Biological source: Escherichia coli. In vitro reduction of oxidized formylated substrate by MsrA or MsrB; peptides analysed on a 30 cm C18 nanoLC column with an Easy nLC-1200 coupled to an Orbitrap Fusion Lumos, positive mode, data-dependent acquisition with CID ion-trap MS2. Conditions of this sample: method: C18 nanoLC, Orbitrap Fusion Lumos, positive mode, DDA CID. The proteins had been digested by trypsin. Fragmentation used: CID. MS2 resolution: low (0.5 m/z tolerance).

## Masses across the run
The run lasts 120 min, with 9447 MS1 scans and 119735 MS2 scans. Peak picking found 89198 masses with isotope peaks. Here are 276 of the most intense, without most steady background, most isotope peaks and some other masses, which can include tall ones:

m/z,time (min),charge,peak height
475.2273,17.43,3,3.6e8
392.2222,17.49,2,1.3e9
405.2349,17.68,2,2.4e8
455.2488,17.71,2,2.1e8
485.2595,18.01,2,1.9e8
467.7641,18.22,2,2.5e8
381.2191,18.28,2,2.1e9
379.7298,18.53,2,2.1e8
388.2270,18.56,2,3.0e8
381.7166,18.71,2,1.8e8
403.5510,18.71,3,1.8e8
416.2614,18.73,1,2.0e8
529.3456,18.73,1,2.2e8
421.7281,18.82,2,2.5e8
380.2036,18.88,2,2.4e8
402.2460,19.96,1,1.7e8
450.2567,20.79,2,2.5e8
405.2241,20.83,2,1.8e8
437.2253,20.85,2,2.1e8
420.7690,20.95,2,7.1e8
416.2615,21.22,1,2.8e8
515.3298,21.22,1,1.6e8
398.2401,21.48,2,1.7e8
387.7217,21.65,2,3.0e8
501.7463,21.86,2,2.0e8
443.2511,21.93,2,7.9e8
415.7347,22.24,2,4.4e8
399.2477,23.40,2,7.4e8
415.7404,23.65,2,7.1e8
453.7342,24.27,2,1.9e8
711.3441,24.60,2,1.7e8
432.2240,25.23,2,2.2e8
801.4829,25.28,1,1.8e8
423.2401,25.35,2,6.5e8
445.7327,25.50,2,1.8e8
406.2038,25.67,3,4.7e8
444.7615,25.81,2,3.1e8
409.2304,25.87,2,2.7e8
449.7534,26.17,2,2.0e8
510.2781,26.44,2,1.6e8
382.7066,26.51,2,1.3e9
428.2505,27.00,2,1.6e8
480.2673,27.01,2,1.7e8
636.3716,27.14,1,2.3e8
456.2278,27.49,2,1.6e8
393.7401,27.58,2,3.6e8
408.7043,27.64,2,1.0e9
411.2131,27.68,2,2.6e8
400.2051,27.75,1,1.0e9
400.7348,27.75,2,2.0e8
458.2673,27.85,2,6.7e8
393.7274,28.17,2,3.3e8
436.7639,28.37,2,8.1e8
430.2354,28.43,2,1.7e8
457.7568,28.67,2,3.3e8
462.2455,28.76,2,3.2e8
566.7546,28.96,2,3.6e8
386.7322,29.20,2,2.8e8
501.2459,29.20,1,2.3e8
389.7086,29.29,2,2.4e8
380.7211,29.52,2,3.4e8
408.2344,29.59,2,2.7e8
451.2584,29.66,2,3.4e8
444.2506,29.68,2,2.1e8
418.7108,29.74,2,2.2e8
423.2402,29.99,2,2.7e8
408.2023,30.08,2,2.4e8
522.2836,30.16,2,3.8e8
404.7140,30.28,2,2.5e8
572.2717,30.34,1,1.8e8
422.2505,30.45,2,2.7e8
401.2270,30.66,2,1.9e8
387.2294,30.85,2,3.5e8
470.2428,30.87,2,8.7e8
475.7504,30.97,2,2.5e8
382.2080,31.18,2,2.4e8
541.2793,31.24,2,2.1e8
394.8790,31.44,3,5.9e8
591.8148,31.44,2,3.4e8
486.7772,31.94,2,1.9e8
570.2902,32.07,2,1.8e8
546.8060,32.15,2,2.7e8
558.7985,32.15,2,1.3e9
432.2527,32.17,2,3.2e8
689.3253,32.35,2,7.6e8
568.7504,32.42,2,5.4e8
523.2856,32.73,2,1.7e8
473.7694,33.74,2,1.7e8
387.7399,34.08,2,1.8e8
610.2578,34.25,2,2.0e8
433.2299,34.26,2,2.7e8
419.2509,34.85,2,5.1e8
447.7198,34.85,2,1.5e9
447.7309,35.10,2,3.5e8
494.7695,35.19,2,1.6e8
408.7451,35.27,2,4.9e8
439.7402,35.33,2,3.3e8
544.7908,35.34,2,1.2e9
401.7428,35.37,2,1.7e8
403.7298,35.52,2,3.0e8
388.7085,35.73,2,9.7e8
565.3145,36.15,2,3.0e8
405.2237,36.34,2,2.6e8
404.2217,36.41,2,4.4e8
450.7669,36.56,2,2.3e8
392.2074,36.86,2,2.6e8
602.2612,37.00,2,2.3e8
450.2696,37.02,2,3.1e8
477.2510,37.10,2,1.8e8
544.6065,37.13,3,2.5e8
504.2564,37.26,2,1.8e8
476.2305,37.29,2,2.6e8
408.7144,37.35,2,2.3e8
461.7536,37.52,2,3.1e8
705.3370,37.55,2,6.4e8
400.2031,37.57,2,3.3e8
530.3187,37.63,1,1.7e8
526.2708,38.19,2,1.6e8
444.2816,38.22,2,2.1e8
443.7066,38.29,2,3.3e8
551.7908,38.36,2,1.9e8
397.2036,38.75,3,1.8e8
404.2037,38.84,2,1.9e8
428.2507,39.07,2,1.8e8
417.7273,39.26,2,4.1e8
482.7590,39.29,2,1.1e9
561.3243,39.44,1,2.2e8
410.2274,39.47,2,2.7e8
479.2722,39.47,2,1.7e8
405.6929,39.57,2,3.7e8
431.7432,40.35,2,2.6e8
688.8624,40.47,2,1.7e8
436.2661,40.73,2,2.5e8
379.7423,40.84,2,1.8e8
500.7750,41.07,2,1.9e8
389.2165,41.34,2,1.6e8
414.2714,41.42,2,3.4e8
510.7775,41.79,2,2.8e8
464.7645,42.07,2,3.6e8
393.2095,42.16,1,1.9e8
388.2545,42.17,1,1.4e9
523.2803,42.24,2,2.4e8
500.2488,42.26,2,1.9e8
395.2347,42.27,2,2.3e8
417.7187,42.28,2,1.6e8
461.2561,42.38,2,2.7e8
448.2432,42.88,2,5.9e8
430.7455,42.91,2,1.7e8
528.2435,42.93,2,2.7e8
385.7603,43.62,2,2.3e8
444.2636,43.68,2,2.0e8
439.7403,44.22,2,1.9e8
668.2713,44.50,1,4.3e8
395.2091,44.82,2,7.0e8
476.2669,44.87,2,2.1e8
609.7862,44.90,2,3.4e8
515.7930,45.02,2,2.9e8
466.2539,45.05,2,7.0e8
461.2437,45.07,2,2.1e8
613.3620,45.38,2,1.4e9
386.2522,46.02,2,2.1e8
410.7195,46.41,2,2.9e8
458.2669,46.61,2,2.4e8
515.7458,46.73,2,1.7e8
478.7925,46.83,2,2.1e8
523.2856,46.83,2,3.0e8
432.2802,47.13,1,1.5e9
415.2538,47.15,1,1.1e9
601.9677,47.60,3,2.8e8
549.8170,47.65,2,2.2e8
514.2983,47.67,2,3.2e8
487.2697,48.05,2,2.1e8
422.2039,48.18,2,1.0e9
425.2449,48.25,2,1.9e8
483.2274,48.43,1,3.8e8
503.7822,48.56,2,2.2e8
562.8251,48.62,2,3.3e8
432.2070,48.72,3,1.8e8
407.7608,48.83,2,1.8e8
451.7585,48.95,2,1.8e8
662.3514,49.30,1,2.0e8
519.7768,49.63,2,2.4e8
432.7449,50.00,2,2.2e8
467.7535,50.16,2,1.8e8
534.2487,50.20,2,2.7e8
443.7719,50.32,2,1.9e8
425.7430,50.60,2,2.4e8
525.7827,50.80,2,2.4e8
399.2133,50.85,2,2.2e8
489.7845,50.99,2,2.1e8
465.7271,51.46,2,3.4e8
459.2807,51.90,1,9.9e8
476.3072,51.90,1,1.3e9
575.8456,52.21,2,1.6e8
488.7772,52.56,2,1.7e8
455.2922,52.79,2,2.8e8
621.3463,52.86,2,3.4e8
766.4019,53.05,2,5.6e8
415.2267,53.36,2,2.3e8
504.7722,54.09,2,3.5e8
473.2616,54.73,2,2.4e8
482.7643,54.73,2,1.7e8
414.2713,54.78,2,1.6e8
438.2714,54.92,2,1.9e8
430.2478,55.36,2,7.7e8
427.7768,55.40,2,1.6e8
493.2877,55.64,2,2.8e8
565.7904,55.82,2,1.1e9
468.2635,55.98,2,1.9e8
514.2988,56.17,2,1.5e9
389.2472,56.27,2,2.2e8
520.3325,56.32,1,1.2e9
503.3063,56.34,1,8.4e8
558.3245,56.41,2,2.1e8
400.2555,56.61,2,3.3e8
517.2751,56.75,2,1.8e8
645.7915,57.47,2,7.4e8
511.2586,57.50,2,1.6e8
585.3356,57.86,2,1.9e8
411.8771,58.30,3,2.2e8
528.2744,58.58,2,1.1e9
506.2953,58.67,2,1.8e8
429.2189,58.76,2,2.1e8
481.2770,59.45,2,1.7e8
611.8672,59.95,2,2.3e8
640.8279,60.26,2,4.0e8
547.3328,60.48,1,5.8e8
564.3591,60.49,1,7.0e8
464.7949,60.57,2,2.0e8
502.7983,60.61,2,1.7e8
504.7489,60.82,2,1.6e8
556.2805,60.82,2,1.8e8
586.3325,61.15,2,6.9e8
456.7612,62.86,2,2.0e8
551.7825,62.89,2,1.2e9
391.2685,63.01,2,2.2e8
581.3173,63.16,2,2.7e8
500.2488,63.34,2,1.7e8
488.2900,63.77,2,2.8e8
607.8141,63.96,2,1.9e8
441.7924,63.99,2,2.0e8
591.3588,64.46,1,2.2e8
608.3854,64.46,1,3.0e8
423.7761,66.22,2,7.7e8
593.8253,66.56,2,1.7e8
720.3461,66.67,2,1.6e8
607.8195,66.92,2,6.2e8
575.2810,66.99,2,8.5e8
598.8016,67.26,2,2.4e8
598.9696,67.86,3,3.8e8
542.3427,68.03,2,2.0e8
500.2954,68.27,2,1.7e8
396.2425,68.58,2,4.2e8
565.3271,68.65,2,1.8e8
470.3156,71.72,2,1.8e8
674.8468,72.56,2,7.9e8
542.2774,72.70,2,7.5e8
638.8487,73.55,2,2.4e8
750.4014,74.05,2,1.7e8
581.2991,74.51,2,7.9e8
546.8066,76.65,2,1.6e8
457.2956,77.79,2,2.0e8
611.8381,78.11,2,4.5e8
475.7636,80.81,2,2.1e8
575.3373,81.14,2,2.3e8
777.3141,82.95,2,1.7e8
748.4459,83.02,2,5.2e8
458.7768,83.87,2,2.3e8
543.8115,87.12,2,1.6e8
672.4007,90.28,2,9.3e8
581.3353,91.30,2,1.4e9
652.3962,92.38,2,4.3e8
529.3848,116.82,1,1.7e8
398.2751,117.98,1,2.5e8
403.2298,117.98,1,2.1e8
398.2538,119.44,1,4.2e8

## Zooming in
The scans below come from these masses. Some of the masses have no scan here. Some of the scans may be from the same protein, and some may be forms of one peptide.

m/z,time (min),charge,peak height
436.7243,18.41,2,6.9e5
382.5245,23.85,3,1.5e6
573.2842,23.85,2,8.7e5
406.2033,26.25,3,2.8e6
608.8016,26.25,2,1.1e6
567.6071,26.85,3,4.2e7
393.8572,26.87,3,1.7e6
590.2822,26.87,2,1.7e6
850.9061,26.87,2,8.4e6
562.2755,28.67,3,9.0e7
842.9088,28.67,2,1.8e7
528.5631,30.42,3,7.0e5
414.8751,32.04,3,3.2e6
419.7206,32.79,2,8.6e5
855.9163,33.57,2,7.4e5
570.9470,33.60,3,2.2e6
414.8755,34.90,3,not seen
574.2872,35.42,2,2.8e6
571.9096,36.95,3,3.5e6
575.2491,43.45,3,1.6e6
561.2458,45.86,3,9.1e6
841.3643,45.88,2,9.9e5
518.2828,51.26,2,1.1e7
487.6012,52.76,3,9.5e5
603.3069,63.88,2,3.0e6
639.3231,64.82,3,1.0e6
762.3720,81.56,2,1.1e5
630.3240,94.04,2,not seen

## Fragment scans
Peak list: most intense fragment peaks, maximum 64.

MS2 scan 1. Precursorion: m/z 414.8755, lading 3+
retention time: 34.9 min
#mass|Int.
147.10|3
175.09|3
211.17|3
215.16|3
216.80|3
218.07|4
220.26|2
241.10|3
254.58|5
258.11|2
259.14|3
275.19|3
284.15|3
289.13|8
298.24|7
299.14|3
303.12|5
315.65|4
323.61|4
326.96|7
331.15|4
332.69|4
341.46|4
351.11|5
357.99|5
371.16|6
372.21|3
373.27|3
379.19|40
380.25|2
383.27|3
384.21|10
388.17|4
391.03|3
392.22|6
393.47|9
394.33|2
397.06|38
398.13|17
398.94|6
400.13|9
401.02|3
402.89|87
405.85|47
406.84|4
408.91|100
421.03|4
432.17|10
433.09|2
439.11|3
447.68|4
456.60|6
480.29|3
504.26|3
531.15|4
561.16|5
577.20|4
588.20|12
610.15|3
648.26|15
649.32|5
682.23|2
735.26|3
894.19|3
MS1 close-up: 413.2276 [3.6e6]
Interpreted peaks:
y1	147.10
y2	218.07
y3	331.15
y4	432.17
y5	561.16
y6	648.26
y7	735.26
b2	284.15
b3	421.03
b6	682.23
b7^2	405.85
b7-18^2	397.06
p-18^3	408.91
y4 13C	433.09
y6 13C	649.32
Top candidate: (+26)-AWHSSSETIAK (0.80)
Source protein: Alkyl hydroperoxide reductase C (ahpC, P0AE10), if the peptide is right

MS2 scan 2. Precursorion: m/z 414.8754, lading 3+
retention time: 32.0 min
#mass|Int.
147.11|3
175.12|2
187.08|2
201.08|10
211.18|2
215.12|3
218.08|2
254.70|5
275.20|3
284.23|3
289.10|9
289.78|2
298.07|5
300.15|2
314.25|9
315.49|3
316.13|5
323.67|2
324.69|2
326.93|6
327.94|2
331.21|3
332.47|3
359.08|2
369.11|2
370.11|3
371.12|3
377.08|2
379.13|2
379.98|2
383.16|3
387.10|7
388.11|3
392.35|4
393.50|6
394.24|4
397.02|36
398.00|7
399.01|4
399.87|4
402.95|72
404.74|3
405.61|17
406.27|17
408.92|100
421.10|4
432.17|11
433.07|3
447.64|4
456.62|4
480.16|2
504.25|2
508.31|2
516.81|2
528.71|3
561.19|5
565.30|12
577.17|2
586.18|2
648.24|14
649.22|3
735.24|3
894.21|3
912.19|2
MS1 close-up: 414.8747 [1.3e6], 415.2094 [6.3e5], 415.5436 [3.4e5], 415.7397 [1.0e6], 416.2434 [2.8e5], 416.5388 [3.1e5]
Interpreted peaks:
y1	147.11
y2	218.08
y3	331.21
y4	432.17
y5	561.19
y6	648.24
y7	735.24
b3	421.10
b5^2	298.07
b7^2	406.27
b8	912.19
b8^2	456.62
y2-17	201.08
y3-17	314.25
b5-18^2	289.10
b7-18^2	397.02
b3-18 or y8-18^2	402.95
p-18^3	408.92
y4 13C	433.07
y6 13C	649.22
Top candidate: (+26)-AWHSSSETIAK (0.80)
Source protein: Alkyl hydroperoxide reductase C (ahpC, P0AE10), if the peptide is right

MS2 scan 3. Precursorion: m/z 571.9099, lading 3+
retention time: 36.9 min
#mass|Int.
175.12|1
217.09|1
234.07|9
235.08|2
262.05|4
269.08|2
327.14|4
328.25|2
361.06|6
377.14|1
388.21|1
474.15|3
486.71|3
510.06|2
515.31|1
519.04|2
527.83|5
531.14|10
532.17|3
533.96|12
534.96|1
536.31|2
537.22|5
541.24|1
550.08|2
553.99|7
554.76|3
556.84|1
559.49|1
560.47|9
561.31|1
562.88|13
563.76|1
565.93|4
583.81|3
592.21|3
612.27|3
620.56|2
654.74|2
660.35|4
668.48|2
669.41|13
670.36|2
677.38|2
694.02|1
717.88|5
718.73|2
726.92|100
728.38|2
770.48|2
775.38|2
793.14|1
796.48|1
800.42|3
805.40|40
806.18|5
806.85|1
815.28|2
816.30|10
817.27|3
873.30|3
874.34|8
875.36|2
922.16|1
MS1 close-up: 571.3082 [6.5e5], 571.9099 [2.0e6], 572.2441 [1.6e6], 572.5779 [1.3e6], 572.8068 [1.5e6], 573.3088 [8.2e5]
Interpreted peaks:
y3	361.06
y5	531.14
y11^2	669.41
y12^2	726.92
y13^2	800.42
y13^3	533.96
b2	262.05
b9^2	592.21
b11^2	677.38
a2	234.07
y5 13C	532.17
Top candidate: NFDNM(diox)REDEGLADR (0.85)
Source protein: Alkyl hydroperoxide reductase C (ahpC, P0AE10)

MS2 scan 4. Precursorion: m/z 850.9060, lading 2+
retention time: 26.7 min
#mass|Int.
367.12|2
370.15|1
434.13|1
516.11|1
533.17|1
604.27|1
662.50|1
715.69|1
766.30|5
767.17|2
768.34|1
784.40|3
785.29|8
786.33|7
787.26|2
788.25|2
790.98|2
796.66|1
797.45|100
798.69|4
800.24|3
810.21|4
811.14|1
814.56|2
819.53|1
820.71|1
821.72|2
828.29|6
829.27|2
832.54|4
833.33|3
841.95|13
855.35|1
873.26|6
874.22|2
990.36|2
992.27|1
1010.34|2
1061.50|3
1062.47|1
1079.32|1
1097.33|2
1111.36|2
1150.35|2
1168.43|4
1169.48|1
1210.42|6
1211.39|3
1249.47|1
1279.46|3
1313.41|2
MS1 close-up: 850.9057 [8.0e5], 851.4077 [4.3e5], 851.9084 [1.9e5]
Interpreted peaks:
y8	873.26
y10	1097.33
y11	1168.43
b8	828.29
b11	1111.36
b12	1210.42
y11-18	1150.35
b8-18	810.21
a8	800.24
p-18^2	841.95
b8 13C	829.27
y8 13C	874.22
y11 13C	1169.48
b12 13C	1211.39
Top candidate: AAQYVASHPGEVC(cam)P(ox)AK (0.50); AAQYVASHP(ox)GEVC(cam)PAK (0.25)
Positional isomers that this scan does not fully resolve.
Source protein: Alkyl hydroperoxide reductase C (ahpC, P0AE10), if the peptide is right

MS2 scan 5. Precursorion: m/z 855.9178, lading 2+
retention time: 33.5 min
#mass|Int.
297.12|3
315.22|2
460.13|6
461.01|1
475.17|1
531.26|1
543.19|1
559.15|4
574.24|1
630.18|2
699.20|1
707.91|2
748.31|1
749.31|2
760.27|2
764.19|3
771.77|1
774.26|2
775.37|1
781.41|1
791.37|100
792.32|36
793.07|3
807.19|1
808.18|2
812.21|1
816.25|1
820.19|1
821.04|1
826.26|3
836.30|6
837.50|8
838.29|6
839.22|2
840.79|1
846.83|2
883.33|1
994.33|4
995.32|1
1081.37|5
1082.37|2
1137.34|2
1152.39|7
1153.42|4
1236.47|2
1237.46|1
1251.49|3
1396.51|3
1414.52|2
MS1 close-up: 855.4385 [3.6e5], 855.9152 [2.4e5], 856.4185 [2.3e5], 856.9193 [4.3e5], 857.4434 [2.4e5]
Interpreted peaks:
y3	315.22
y4	475.17
y7	760.27
y9	994.33
y10	1081.37
y11	1152.39
y12	1251.49
b4	460.13
b5	559.15
b6	630.18
b12	1236.47
b8-18	836.30
a8	826.26
p-18^2	846.83
b4 13C	461.01
y9 13C	995.32
y10 13C	1082.37
y11 13C	1153.42
b12 13C	1237.46
Top candidate: (+26)-AAQYVASHPGEVC(cam)PAK (0.85)
Source protein: Alkyl hydroperoxide reductase C (ahpC, P0AE10)

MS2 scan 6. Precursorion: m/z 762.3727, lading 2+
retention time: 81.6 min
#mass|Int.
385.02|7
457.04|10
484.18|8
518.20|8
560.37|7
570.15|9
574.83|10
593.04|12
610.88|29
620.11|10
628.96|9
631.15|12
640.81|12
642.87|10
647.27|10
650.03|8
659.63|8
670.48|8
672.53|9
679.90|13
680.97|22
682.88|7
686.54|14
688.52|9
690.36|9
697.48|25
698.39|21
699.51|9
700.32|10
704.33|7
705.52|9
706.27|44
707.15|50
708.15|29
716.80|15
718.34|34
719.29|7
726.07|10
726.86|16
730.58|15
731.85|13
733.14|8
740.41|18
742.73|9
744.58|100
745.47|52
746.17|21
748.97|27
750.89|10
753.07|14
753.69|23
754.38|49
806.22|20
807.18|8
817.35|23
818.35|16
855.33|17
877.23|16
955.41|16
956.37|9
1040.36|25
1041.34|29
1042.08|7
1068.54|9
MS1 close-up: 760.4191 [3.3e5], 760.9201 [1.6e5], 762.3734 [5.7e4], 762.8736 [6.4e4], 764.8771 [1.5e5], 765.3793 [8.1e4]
Interpreted peaks:
y5	620.11
y6	707.15
y7	806.22
y8	877.23
y9	1040.36
y10^2	570.15
y13^2	706.27
b4	385.02
b5	484.18
b6	647.27
b7	718.34
b8	817.35
b7-18	700.32
y6 13C	708.15
b7 13C	719.29
y7 13C	807.18
Top candidate: LGVDVYAVSTDTHF (0.99)
Source protein: Alkyl hydroperoxide reductase C (ahpC, P0AE10)

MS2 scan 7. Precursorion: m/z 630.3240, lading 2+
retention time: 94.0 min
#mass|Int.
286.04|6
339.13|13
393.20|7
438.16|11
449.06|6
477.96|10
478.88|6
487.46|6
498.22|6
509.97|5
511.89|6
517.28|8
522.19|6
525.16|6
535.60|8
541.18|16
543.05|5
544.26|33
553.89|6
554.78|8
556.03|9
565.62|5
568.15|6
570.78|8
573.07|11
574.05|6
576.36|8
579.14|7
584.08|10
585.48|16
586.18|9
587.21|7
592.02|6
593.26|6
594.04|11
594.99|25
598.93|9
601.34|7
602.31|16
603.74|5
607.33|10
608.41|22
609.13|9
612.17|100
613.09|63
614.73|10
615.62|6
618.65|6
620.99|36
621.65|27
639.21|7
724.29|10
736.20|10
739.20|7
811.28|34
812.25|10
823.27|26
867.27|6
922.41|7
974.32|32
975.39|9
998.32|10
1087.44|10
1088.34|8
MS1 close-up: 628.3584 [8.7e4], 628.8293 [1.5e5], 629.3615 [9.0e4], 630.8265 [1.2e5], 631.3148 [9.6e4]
Interpreted peaks:
y3	393.20
y5	724.29
y6	811.28
y7	974.32
y8	1087.44
y8^2	544.26
b3	286.04
b4	449.06
b7	867.27
b6-18	736.20
p-18^2	620.99
y6 13C	812.25
y7 13C	975.39
y8 13C	1088.34
Top candidate: TALYSW(diox)LFAR (0.90)
Source protein: Glutamate--tRNA ligase (gltX, P04805)

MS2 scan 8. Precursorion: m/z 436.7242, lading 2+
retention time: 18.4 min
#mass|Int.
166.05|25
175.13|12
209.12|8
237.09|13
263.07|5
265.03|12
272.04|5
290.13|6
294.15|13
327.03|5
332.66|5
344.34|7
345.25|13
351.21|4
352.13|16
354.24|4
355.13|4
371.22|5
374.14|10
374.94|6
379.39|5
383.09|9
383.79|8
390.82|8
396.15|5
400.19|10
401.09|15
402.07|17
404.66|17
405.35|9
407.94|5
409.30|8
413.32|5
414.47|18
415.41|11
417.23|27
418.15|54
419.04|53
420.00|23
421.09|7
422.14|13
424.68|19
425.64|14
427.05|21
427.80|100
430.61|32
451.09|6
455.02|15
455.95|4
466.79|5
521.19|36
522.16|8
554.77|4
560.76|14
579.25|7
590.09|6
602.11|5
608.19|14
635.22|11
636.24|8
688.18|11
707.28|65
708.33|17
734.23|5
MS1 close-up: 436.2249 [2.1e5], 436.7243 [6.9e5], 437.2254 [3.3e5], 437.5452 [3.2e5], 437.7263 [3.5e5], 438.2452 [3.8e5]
Interpreted peaks:
y1	166.05
y2	265.03
y3	352.13
y4	451.09
y5	522.16
y6	579.25
b2	294.15
b3	351.21
b4	422.14
b5	521.19
b6	608.19
b7	707.28
p-18^2	427.80
b7 13C	708.33
Top candidate: RHGAVSVM(ox) (0.99)
Source protein: Glutamate--tRNA ligase (gltX, P04805)

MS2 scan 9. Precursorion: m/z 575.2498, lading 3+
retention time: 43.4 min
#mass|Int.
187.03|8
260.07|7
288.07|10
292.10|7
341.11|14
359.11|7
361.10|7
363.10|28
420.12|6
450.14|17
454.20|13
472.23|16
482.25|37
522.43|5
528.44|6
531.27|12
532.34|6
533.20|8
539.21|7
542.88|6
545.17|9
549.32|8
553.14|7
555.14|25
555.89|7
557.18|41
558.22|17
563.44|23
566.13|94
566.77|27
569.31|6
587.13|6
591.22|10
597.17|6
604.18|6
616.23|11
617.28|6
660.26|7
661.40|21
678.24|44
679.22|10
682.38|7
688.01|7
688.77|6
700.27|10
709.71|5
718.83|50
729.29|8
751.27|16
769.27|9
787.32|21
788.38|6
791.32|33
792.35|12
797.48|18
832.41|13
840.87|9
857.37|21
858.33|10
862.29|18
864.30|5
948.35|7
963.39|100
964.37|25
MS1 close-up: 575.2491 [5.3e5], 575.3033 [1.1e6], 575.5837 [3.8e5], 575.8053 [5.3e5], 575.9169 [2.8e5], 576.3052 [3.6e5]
Interpreted peaks:
y3	361.10
y5	531.27
y6	660.26
y10^2	604.18
y11^2	661.40
y12^2	718.83
b2	288.07
b8^2	533.20
b9^2	597.17
b11^2	682.38
a2	260.07
Top candidate: (+26)-NFDNM(ox)REDEGLADR (0.30)
Source protein: Alkyl hydroperoxide reductase C (ahpC, P0AE10), if the peptide is right

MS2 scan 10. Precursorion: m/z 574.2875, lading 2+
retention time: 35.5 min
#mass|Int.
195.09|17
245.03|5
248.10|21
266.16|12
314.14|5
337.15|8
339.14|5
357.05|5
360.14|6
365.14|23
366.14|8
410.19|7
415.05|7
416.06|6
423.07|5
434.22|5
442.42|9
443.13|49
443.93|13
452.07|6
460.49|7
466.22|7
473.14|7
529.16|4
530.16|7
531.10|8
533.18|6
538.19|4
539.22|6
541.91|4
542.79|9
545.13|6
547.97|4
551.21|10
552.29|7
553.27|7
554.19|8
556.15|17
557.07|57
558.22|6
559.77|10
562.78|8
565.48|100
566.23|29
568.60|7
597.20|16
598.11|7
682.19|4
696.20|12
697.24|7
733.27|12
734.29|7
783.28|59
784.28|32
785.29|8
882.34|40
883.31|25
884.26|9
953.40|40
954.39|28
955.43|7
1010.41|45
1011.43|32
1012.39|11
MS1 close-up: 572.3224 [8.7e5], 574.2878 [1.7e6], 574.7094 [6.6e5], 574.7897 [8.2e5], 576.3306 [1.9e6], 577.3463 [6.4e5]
Interpreted peaks:
y3	466.22
y4	597.20
y5	696.20
y6	783.28
y7	882.34
y8	953.40
y9	1010.41
b2	195.09
b3	266.16
b4	365.14
b5	452.07
b6	551.21
b7	682.19
b3-18	248.10
b5-18	434.22
b6-18	533.18
a4	337.15
p-18^2	565.48
b4 13C	366.14
y4 13C	598.11
y5 13C	697.24
y6 13C	784.28
y7 13C	883.31
y8 13C	954.39
y9 13C	1011.43
Top candidate: HGAVSVMQYR (0.99)
Source protein: Glutamate--tRNA ligase (gltX, P04805)

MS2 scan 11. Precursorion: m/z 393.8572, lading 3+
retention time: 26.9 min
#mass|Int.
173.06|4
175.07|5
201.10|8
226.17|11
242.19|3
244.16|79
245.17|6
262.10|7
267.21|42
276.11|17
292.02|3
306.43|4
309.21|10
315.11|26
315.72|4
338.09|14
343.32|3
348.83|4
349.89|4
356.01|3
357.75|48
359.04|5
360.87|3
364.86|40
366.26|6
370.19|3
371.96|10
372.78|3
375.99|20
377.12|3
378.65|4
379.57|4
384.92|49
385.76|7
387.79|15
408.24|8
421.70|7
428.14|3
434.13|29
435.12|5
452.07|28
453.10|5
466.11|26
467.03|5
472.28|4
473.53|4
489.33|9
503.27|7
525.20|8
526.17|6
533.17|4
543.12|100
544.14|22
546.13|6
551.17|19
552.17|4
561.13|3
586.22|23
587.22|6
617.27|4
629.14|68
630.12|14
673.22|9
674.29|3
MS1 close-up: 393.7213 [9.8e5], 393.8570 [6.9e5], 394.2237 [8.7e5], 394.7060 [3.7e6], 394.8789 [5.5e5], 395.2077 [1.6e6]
Compared with scan 10, the neutral mass is about 31.99 Da heavier. The peaks in common include that scan's b5, b6 and y3. Moved by the same mass: that scan's y4 to 629.14.
Interpreted peaks:
y1	175.07
y2	338.09
y3	466.11
y4	629.14
y4^2	315.11
y5^2	364.86
b5	452.07
b6	551.17
b6^2	276.11
b7^2	357.75
b5-18	434.13
b6-18^2	267.21
p-18^3	387.79
b5-18 13C	435.12
b5 13C	453.10
y3 13C	467.03
b6 13C	552.17
y4 13C	630.12
Top candidate: HGAVSVM(diox)QYR (0.90)
Source protein: Glutamate--tRNA ligase (gltX, P04805)

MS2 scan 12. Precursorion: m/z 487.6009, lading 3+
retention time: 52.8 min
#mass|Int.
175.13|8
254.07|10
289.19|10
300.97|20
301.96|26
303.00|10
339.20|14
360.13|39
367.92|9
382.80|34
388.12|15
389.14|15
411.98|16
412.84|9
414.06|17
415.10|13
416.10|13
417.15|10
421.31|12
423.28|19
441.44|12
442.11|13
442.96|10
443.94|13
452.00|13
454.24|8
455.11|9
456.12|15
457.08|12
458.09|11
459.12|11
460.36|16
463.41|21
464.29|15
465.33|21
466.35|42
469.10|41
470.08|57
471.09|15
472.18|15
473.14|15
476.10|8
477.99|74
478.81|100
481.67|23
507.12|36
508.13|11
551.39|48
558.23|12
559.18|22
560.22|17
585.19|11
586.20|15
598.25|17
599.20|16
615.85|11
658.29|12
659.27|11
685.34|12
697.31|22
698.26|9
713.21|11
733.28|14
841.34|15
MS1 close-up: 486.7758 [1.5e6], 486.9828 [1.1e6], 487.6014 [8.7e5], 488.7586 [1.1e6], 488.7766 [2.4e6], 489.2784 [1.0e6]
Interpreted peaks:
y1	175.13
y4	360.13
y5	507.12
y7^2	339.20
y8^2	382.80
b6	598.25
b7	697.31
b9	841.34
b9^2	421.31
b10^2	477.99
b11^2	551.39
p-18^3	481.67
y5 13C	508.13
b7 13C	698.26
Top candidate: KGEILGVSGLM(ox)GAGR (0.99)
Source protein: Ribose import ATP-binding protein RbsA 1 (rbsA1, Q8XAW7) (or a close relative)

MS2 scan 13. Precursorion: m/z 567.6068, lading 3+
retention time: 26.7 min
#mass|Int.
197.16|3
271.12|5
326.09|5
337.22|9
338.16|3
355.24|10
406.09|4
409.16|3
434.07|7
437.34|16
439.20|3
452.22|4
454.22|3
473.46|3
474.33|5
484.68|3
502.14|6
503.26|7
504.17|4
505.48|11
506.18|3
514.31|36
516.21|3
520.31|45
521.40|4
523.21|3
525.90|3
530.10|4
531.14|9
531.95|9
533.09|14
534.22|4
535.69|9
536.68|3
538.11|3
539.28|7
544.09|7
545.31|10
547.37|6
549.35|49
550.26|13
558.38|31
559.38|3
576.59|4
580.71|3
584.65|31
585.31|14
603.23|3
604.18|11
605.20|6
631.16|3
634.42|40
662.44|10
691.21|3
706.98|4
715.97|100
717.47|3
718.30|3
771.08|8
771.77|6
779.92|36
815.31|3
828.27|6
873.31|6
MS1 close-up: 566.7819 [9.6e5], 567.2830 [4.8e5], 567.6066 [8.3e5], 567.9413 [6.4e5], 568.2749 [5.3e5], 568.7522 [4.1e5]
Interpreted peaks:
y8	873.31
y8^2	437.34
y9^2	505.48
y10^2	549.35
y11^2	584.65
y12^2	634.42
y13^2	715.97
y14^2	779.92
y14^3	520.31
y15^2	815.31
b3	271.12
b4	434.07
b5	533.09
b6	604.18
b7	691.21
b8	828.27
b5 13C	534.22
Top candidate: AAQYVASHP(ox)GEVC(cam)PAK (0.60); AAQYVASHPGEVC(cam)P(ox)AK (0.10)
Positional isomers that this scan does not fully resolve.
Source protein: Alkyl hydroperoxide reductase C (ahpC, P0AE10), if the peptide is right

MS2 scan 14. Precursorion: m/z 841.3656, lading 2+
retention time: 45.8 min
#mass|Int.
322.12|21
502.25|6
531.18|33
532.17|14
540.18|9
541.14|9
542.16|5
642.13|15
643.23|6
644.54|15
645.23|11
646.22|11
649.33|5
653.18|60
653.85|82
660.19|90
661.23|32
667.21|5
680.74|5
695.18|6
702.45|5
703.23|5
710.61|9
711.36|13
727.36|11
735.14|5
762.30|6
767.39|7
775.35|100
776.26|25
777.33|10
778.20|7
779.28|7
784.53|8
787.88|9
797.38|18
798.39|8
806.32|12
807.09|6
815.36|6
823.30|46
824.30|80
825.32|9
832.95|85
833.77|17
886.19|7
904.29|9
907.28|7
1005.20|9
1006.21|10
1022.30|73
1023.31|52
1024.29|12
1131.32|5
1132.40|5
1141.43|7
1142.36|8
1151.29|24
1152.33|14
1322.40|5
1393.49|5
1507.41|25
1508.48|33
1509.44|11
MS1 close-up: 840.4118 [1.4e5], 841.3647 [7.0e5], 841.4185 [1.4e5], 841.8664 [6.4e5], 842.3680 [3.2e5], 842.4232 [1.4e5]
Compared with scan 3, this peptide measures about 31.99 Da lighter. Recurring here: scan 3's y5. Moved by the same mass, divided by the ion's charge: that scan's y11^2 to 653.18, y12^2 to 710.61, y13^2 to 784.53.
Interpreted peaks:
y5	531.18
y6	660.19
y7	775.35
y8	904.29
y11^2	653.18
y12^2	710.61
y13^2	784.53
b6	778.20
b7	907.28
b8	1022.30
b9	1151.29
b13	1507.41
y6-18	642.13
y8-18	886.19
b8-17	1005.20
y5 13C	532.17
y6 13C	661.23
y7 13C	776.26
b8 13C	1023.31
b9 13C	1152.33
Top candidate: NFDNMREDEGLADR (0.99)
Source protein: Alkyl hydroperoxide reductase C (ahpC, P0AE10)

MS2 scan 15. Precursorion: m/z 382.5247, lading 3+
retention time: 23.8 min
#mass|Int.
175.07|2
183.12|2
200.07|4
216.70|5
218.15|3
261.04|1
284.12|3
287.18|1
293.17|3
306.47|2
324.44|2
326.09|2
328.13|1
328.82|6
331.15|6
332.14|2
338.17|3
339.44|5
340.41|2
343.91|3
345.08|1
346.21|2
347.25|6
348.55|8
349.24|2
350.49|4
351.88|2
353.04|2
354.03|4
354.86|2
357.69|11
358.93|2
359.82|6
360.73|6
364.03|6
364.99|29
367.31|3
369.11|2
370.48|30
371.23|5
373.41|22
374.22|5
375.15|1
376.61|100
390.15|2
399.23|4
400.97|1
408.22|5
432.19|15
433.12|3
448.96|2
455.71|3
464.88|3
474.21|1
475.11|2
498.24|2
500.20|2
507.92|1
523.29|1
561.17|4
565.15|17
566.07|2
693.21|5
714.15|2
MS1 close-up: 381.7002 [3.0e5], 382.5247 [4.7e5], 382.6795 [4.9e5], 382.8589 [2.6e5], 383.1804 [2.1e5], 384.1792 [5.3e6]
Interpreted peaks:
y2	218.15
y3	331.15
y4	432.19
y5	561.17
b6	714.15
b6^2	357.69
b6-18^2	348.55
p-18^3	376.61
y4 13C	433.12
Top candidate: WHSSSETIAK (0.99)
Source protein: Alkyl hydroperoxide reductase C (ahpC, P0AE10)

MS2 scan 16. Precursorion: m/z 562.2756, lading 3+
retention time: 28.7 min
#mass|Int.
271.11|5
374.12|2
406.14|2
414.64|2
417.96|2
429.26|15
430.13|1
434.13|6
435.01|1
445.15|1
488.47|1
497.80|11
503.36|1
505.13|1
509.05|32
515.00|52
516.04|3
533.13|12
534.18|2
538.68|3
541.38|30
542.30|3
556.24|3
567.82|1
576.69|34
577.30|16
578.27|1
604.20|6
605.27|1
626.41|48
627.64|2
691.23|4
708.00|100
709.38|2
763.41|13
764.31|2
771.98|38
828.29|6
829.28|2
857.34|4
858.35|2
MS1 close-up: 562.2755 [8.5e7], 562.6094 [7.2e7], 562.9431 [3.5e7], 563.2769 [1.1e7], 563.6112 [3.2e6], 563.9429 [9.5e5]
Compared with scan 5, the neutral mass is about 26.02 Da lighter. Moved by the same mass: scan 5's b4 to 434.13, b5 to 533.13, b6 to 604.20.
Interpreted peaks:
y8	857.34
y8^2	429.26
y9^2	497.80
y10^2	541.38
y11^2	576.69
y12^2	626.41
y13^2	708.00
y14^2	771.98
y14^3	515.00
b3	271.11
b4	434.13
b5	533.13
b6	604.20
b7	691.23
b8	828.29
b4 13C	435.01
b5 13C	534.18
b6 13C	605.27
b8 13C	829.28
y8 13C	858.35
Top candidate: AAQYVASHPGEVC(cam)PAK (0.99)
Source protein: Alkyl hydroperoxide reductase C (ahpC, P0AE10)

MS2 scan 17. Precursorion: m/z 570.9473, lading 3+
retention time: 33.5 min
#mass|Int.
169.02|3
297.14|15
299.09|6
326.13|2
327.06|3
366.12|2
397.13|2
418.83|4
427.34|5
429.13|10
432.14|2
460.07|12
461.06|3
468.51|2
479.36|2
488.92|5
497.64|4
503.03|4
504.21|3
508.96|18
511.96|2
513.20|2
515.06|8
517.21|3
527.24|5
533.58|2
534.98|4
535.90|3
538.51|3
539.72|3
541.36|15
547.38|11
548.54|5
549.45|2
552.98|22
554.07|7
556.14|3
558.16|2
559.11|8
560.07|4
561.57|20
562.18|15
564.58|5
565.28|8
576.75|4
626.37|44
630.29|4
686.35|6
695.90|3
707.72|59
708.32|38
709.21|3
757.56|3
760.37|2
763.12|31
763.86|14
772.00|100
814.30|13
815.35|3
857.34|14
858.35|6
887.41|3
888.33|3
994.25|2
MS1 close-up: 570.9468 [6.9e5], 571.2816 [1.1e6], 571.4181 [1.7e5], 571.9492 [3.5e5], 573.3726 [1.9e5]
The same neutral mass as scan 5, in a different charge state and at about the same time. Shared peaks include scan 5's b4, b5, b6, y7 and y9.
Interpreted peaks:
y7	760.37
y8	857.34
y8^2	429.13
y9	994.25
y9^2	497.64
y10^2	541.36
y11^2	576.75
y12^2	626.37
y13^2	707.72
y14^2	772.00
b2	169.02
b4	460.07
b5	559.11
b6	630.29
y14-18^3	508.96
b3 or y3-18	297.14
y14-18^2 or y14-17^2	763.12
b4 13C	461.06
b5 13C	560.07
y8 13C	858.35
Top candidate: (+26)-AAQYVASHPGEVC(cam)PAK (0.85)
Source protein: Alkyl hydroperoxide reductase C (ahpC, P0AE10)

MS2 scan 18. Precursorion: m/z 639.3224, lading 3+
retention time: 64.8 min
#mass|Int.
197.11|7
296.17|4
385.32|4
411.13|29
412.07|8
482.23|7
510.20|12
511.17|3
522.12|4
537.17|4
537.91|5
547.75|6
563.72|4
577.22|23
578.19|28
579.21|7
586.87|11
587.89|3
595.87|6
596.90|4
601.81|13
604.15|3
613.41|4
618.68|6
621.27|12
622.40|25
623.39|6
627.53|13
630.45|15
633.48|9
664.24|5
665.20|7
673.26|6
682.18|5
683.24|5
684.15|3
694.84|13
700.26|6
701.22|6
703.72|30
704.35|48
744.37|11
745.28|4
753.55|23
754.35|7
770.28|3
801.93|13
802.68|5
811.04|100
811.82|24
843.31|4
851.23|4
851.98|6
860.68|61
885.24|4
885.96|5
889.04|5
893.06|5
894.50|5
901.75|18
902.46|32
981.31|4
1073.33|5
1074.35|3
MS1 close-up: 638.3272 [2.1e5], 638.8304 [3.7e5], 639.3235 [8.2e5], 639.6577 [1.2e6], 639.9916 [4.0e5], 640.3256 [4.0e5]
Interpreted peaks:
y3	385.32
y6	770.28
y9	1073.33
y9^2	537.17
y10^2	586.87
y11^2	622.40
y12^2	703.72
y13^2	753.55
y14^2	811.04
y15^2	860.68
y16^2	889.04
b2	197.11
b3	296.17
b4	411.13
b5	510.20
b6	673.26
b7	744.37
b8	843.31
y12-18^2	694.84
y14-18^2	801.93
y10-17^2 or y10-18^2	578.19
p-18^3	633.48
b4 13C	412.07
b5 13C	511.17
b7 13C	745.28
y9 13C	1074.35
Top candidate: (+26)-LGVDVYAVSTDTHFTHK (0.85)
Source protein: Alkyl hydroperoxide reductase C (ahpC, P0AE10)

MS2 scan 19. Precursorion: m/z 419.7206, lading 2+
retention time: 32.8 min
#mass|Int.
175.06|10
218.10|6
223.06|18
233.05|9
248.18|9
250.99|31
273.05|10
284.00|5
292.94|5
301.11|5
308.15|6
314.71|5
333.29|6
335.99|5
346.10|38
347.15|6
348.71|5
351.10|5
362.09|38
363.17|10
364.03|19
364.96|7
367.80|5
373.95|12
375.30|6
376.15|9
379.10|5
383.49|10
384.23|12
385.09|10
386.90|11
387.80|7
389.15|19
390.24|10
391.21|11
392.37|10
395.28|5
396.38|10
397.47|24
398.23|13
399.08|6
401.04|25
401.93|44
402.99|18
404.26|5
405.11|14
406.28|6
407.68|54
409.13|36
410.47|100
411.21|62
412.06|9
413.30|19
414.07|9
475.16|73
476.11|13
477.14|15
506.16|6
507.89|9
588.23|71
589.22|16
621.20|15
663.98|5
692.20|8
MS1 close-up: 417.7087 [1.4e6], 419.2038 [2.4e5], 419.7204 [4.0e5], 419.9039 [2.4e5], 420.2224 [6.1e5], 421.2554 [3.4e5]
Interpreted peaks:
y2	248.18
y3	362.09
y4	475.16
y5	588.23
b2	250.99
b3	364.03
b4	477.14
b6	692.20
b2-18	233.05
b3-18	346.10
a2	223.06
a3	335.99
p-18^2	410.47
y3 13C	363.17
b3 13C	364.96
y4 13C	476.11
y5 13C	589.22
Top candidate: M(diox)SLINTK (0.90)
Source protein: Alkyl hydroperoxide reductase C (ahpC, P0AE10)

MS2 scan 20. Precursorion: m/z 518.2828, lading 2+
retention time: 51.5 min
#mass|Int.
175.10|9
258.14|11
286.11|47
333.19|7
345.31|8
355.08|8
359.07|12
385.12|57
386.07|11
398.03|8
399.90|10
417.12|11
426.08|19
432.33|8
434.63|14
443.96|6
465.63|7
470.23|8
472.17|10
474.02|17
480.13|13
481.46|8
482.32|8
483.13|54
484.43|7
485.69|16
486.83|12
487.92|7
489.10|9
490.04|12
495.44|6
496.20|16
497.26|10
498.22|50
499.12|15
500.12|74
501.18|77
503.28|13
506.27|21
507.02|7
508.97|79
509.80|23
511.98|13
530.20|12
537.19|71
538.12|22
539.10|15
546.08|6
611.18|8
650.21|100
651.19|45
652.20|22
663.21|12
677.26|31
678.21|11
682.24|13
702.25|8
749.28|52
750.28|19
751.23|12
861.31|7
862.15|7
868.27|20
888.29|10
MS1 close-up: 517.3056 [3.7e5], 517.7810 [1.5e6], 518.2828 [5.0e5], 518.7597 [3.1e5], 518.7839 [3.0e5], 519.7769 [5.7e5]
Interpreted peaks:
y3	333.19
y4	480.13
y5	537.19
y6	650.21
y7	749.28
b3	286.11
b4	385.12
b5	498.22
b7	702.25
b9	888.29
a3	258.14
a5	470.23
p-18^2	508.97
b4 13C	386.07
b5 13C	499.12
y5 13C	538.12
y6 13C	651.19
y7 13C	750.28
Top candidate: DGLVLGM(ox)SVK isolated at M+1 (0.99)
Source protein: Ribose import ATP-binding protein RbsA 1 (rbsA1, Q8XAW7) (or a close relative)

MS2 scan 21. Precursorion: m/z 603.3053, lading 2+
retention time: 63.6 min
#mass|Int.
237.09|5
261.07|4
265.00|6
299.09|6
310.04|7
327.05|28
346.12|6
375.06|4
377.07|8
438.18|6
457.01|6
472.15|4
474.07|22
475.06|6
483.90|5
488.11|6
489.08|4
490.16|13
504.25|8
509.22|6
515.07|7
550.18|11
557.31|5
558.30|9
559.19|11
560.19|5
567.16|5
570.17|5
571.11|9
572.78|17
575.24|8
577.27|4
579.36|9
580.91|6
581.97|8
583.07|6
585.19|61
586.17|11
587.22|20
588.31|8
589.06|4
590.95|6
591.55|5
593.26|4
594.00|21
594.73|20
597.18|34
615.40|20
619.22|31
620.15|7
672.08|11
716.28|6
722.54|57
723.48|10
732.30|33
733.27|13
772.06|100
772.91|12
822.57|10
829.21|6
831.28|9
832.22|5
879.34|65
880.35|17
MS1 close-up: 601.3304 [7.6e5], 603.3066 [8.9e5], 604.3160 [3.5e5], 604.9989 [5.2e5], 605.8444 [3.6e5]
Interpreted peaks:
y3	377.07
y4	490.16
y5	619.22
y6	732.30
y7	879.34
b3	327.05
b4	474.07
b5	587.22
b6	716.28
b7	829.21
y4-18	472.15
b4-17	457.01
b5-17	570.17
a3	299.09
a5	559.19
b4 13C	475.06
b5 13C	588.31
y5 13C	620.15
y6 13C	733.27
y7 13C	880.35
Top candidate: (+26)-NGEFIEITEK (0.85)
Source protein: Alkyl hydroperoxide reductase C (ahpC, P0AE10)

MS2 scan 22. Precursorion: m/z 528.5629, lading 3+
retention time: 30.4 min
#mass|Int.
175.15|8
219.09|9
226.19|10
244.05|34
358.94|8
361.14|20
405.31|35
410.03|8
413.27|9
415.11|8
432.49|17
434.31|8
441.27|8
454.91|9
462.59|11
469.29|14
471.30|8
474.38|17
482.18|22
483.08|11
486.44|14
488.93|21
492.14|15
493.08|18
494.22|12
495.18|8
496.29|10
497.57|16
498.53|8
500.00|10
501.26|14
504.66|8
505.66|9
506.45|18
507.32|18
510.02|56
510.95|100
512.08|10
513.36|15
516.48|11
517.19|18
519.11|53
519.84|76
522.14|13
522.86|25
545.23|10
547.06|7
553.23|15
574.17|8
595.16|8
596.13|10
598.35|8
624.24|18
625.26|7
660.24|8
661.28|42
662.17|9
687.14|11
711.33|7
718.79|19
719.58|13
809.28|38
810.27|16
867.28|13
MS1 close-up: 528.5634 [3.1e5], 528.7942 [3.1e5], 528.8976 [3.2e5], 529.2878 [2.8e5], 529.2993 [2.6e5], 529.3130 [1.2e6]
Compared with scan 14, the neutral mass is about 98.05 Da lighter. Shared peaks include scan 14's y6. Moved by the same mass, divided by the ion's charge: scan 14's b7 to 809.28 (b6 here), y12^2 to 661.28 (y11^2 here).
Interpreted peaks:
y1	175.15
y3	361.14
y4	474.38
y6	660.24
y11^2	661.28
y12^2	718.79
b6	809.28
b6^2	405.31
b7^2	462.59
b6 13C	810.27
Top candidate: FDNM(ox)REDEGLADR (0.99)
Source protein: Alkyl hydroperoxide reductase C (ahpC, P0AE10)

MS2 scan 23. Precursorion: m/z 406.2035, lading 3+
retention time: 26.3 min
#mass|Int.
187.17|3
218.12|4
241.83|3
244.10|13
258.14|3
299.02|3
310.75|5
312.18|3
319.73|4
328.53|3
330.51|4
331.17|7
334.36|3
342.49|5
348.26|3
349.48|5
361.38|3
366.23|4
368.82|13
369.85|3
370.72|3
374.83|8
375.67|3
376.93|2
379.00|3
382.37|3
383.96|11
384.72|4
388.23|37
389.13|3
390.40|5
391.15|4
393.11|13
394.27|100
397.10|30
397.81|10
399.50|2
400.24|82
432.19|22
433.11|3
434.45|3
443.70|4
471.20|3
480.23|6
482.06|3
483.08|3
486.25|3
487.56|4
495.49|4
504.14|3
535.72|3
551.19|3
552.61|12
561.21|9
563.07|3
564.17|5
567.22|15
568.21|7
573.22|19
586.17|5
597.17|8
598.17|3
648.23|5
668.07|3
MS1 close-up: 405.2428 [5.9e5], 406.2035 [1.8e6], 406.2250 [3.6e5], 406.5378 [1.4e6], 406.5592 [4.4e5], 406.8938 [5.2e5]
Against scan 15, this peptide measures about 71.04 Da heavier. Recurring here: scan 15's y2, y3, y4 and y5. Moved by the same mass, divided by the ion's charge: scan 15's b6^2 to 393.11 (b7^2 here).
Interpreted peaks:
y2	218.12
y3	331.17
y4	432.19
y5	561.21
y6	648.23
y10^2	573.22
b2	258.14
b4	482.06
b7^2	393.11
p-18^3	400.24
y4 13C	433.11
Top candidate: AWHSSSETIAK (0.99)
Source protein: Alkyl hydroperoxide reductase C (ahpC, P0AE10)

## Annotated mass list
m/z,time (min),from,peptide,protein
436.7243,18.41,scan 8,RHGAVSVM(ox),gltX
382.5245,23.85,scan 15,WHSSSETIAK,ahpC
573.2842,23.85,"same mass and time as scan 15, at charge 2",WHSSSETIAK,ahpC
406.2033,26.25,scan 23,AWHSSSETIAK,ahpC
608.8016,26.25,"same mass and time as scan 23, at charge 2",AWHSSSETIAK,ahpC
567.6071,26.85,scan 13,AAQYVASHP(ox)GEVC(cam)PAK (uncertain),"ahpC, if the peptide is right"
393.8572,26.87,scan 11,HGAVSVM(diox)QYR,gltX
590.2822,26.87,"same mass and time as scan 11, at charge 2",HGAVSVM(diox)QYR,gltX
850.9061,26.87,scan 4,AAQYVASHPGEVC(cam)P(ox)AK (only a guess),"ahpC, if the peptide is right"
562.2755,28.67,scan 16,AAQYVASHPGEVC(cam)PAK,ahpC
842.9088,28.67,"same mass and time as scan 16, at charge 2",AAQYVASHPGEVC(cam)PAK,ahpC
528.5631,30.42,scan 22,FDNM(ox)REDEGLADR,ahpC
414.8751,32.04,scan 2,(+26)-AWHSSSETIAK (uncertain),"ahpC, if the peptide is right"
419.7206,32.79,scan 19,M(diox)SLINTK,ahpC
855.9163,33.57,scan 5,(+26)-AAQYVASHPGEVC(cam)PAK,ahpC
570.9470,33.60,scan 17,(+26)-AAQYVASHPGEVC(cam)PAK,ahpC
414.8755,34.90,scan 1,(+26)-AWHSSSETIAK (uncertain),"ahpC, if the peptide is right"
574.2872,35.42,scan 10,HGAVSVMQYR,gltX
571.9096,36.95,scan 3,NFDNM(diox)REDEGLADR,ahpC
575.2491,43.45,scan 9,(+26)-NFDNM(ox)REDEGLADR (only a guess),"ahpC, if the peptide is right"
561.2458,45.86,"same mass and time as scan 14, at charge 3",NFDNMREDEGLADR,ahpC
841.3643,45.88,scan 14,NFDNMREDEGLADR,ahpC
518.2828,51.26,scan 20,DGLVLGM(ox)SVK isolated at M+1,rbsA1 (or a close relative)
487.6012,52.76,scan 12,KGEILGVSGLM(ox)GAGR,rbsA1 (or a close relative)
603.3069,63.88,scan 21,(+26)-NGEFIEITEK,ahpC
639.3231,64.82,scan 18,(+26)-LGVDVYAVSTDTHFTHK,ahpC
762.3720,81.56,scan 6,LGVDVYAVSTDTHF,ahpC
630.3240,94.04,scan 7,TALYSW(diox)LFAR,gltX

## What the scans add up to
- Scans 3, 5, 6, 14, 15, 16, 17, 18, 19, 21, 22 and 23: 9 peptides of Alkyl hydroperoxide reductase C (ahpC, P0AE10). These scans cover residues 1-7, 18-27, 64-91, 107-120 and 154-169 of its 187 residues. Scans 1, 2, 4, 9 and 13 may belong here too.
- Scans 7, 8, 10 and 11: 3 peptides of Glutamate--tRNA ligase (gltX, P04805). These scans cover residues 22-31 and 241-251 of its 471 residues.
- Scans 12 and 20: 2 peptides of Ribose import ATP-binding protein RbsA 1 (rbsA1, Q8XAW7). These scans cover residues 277-291 and 339-348 of its 501 residues. Each could also come from a close relative.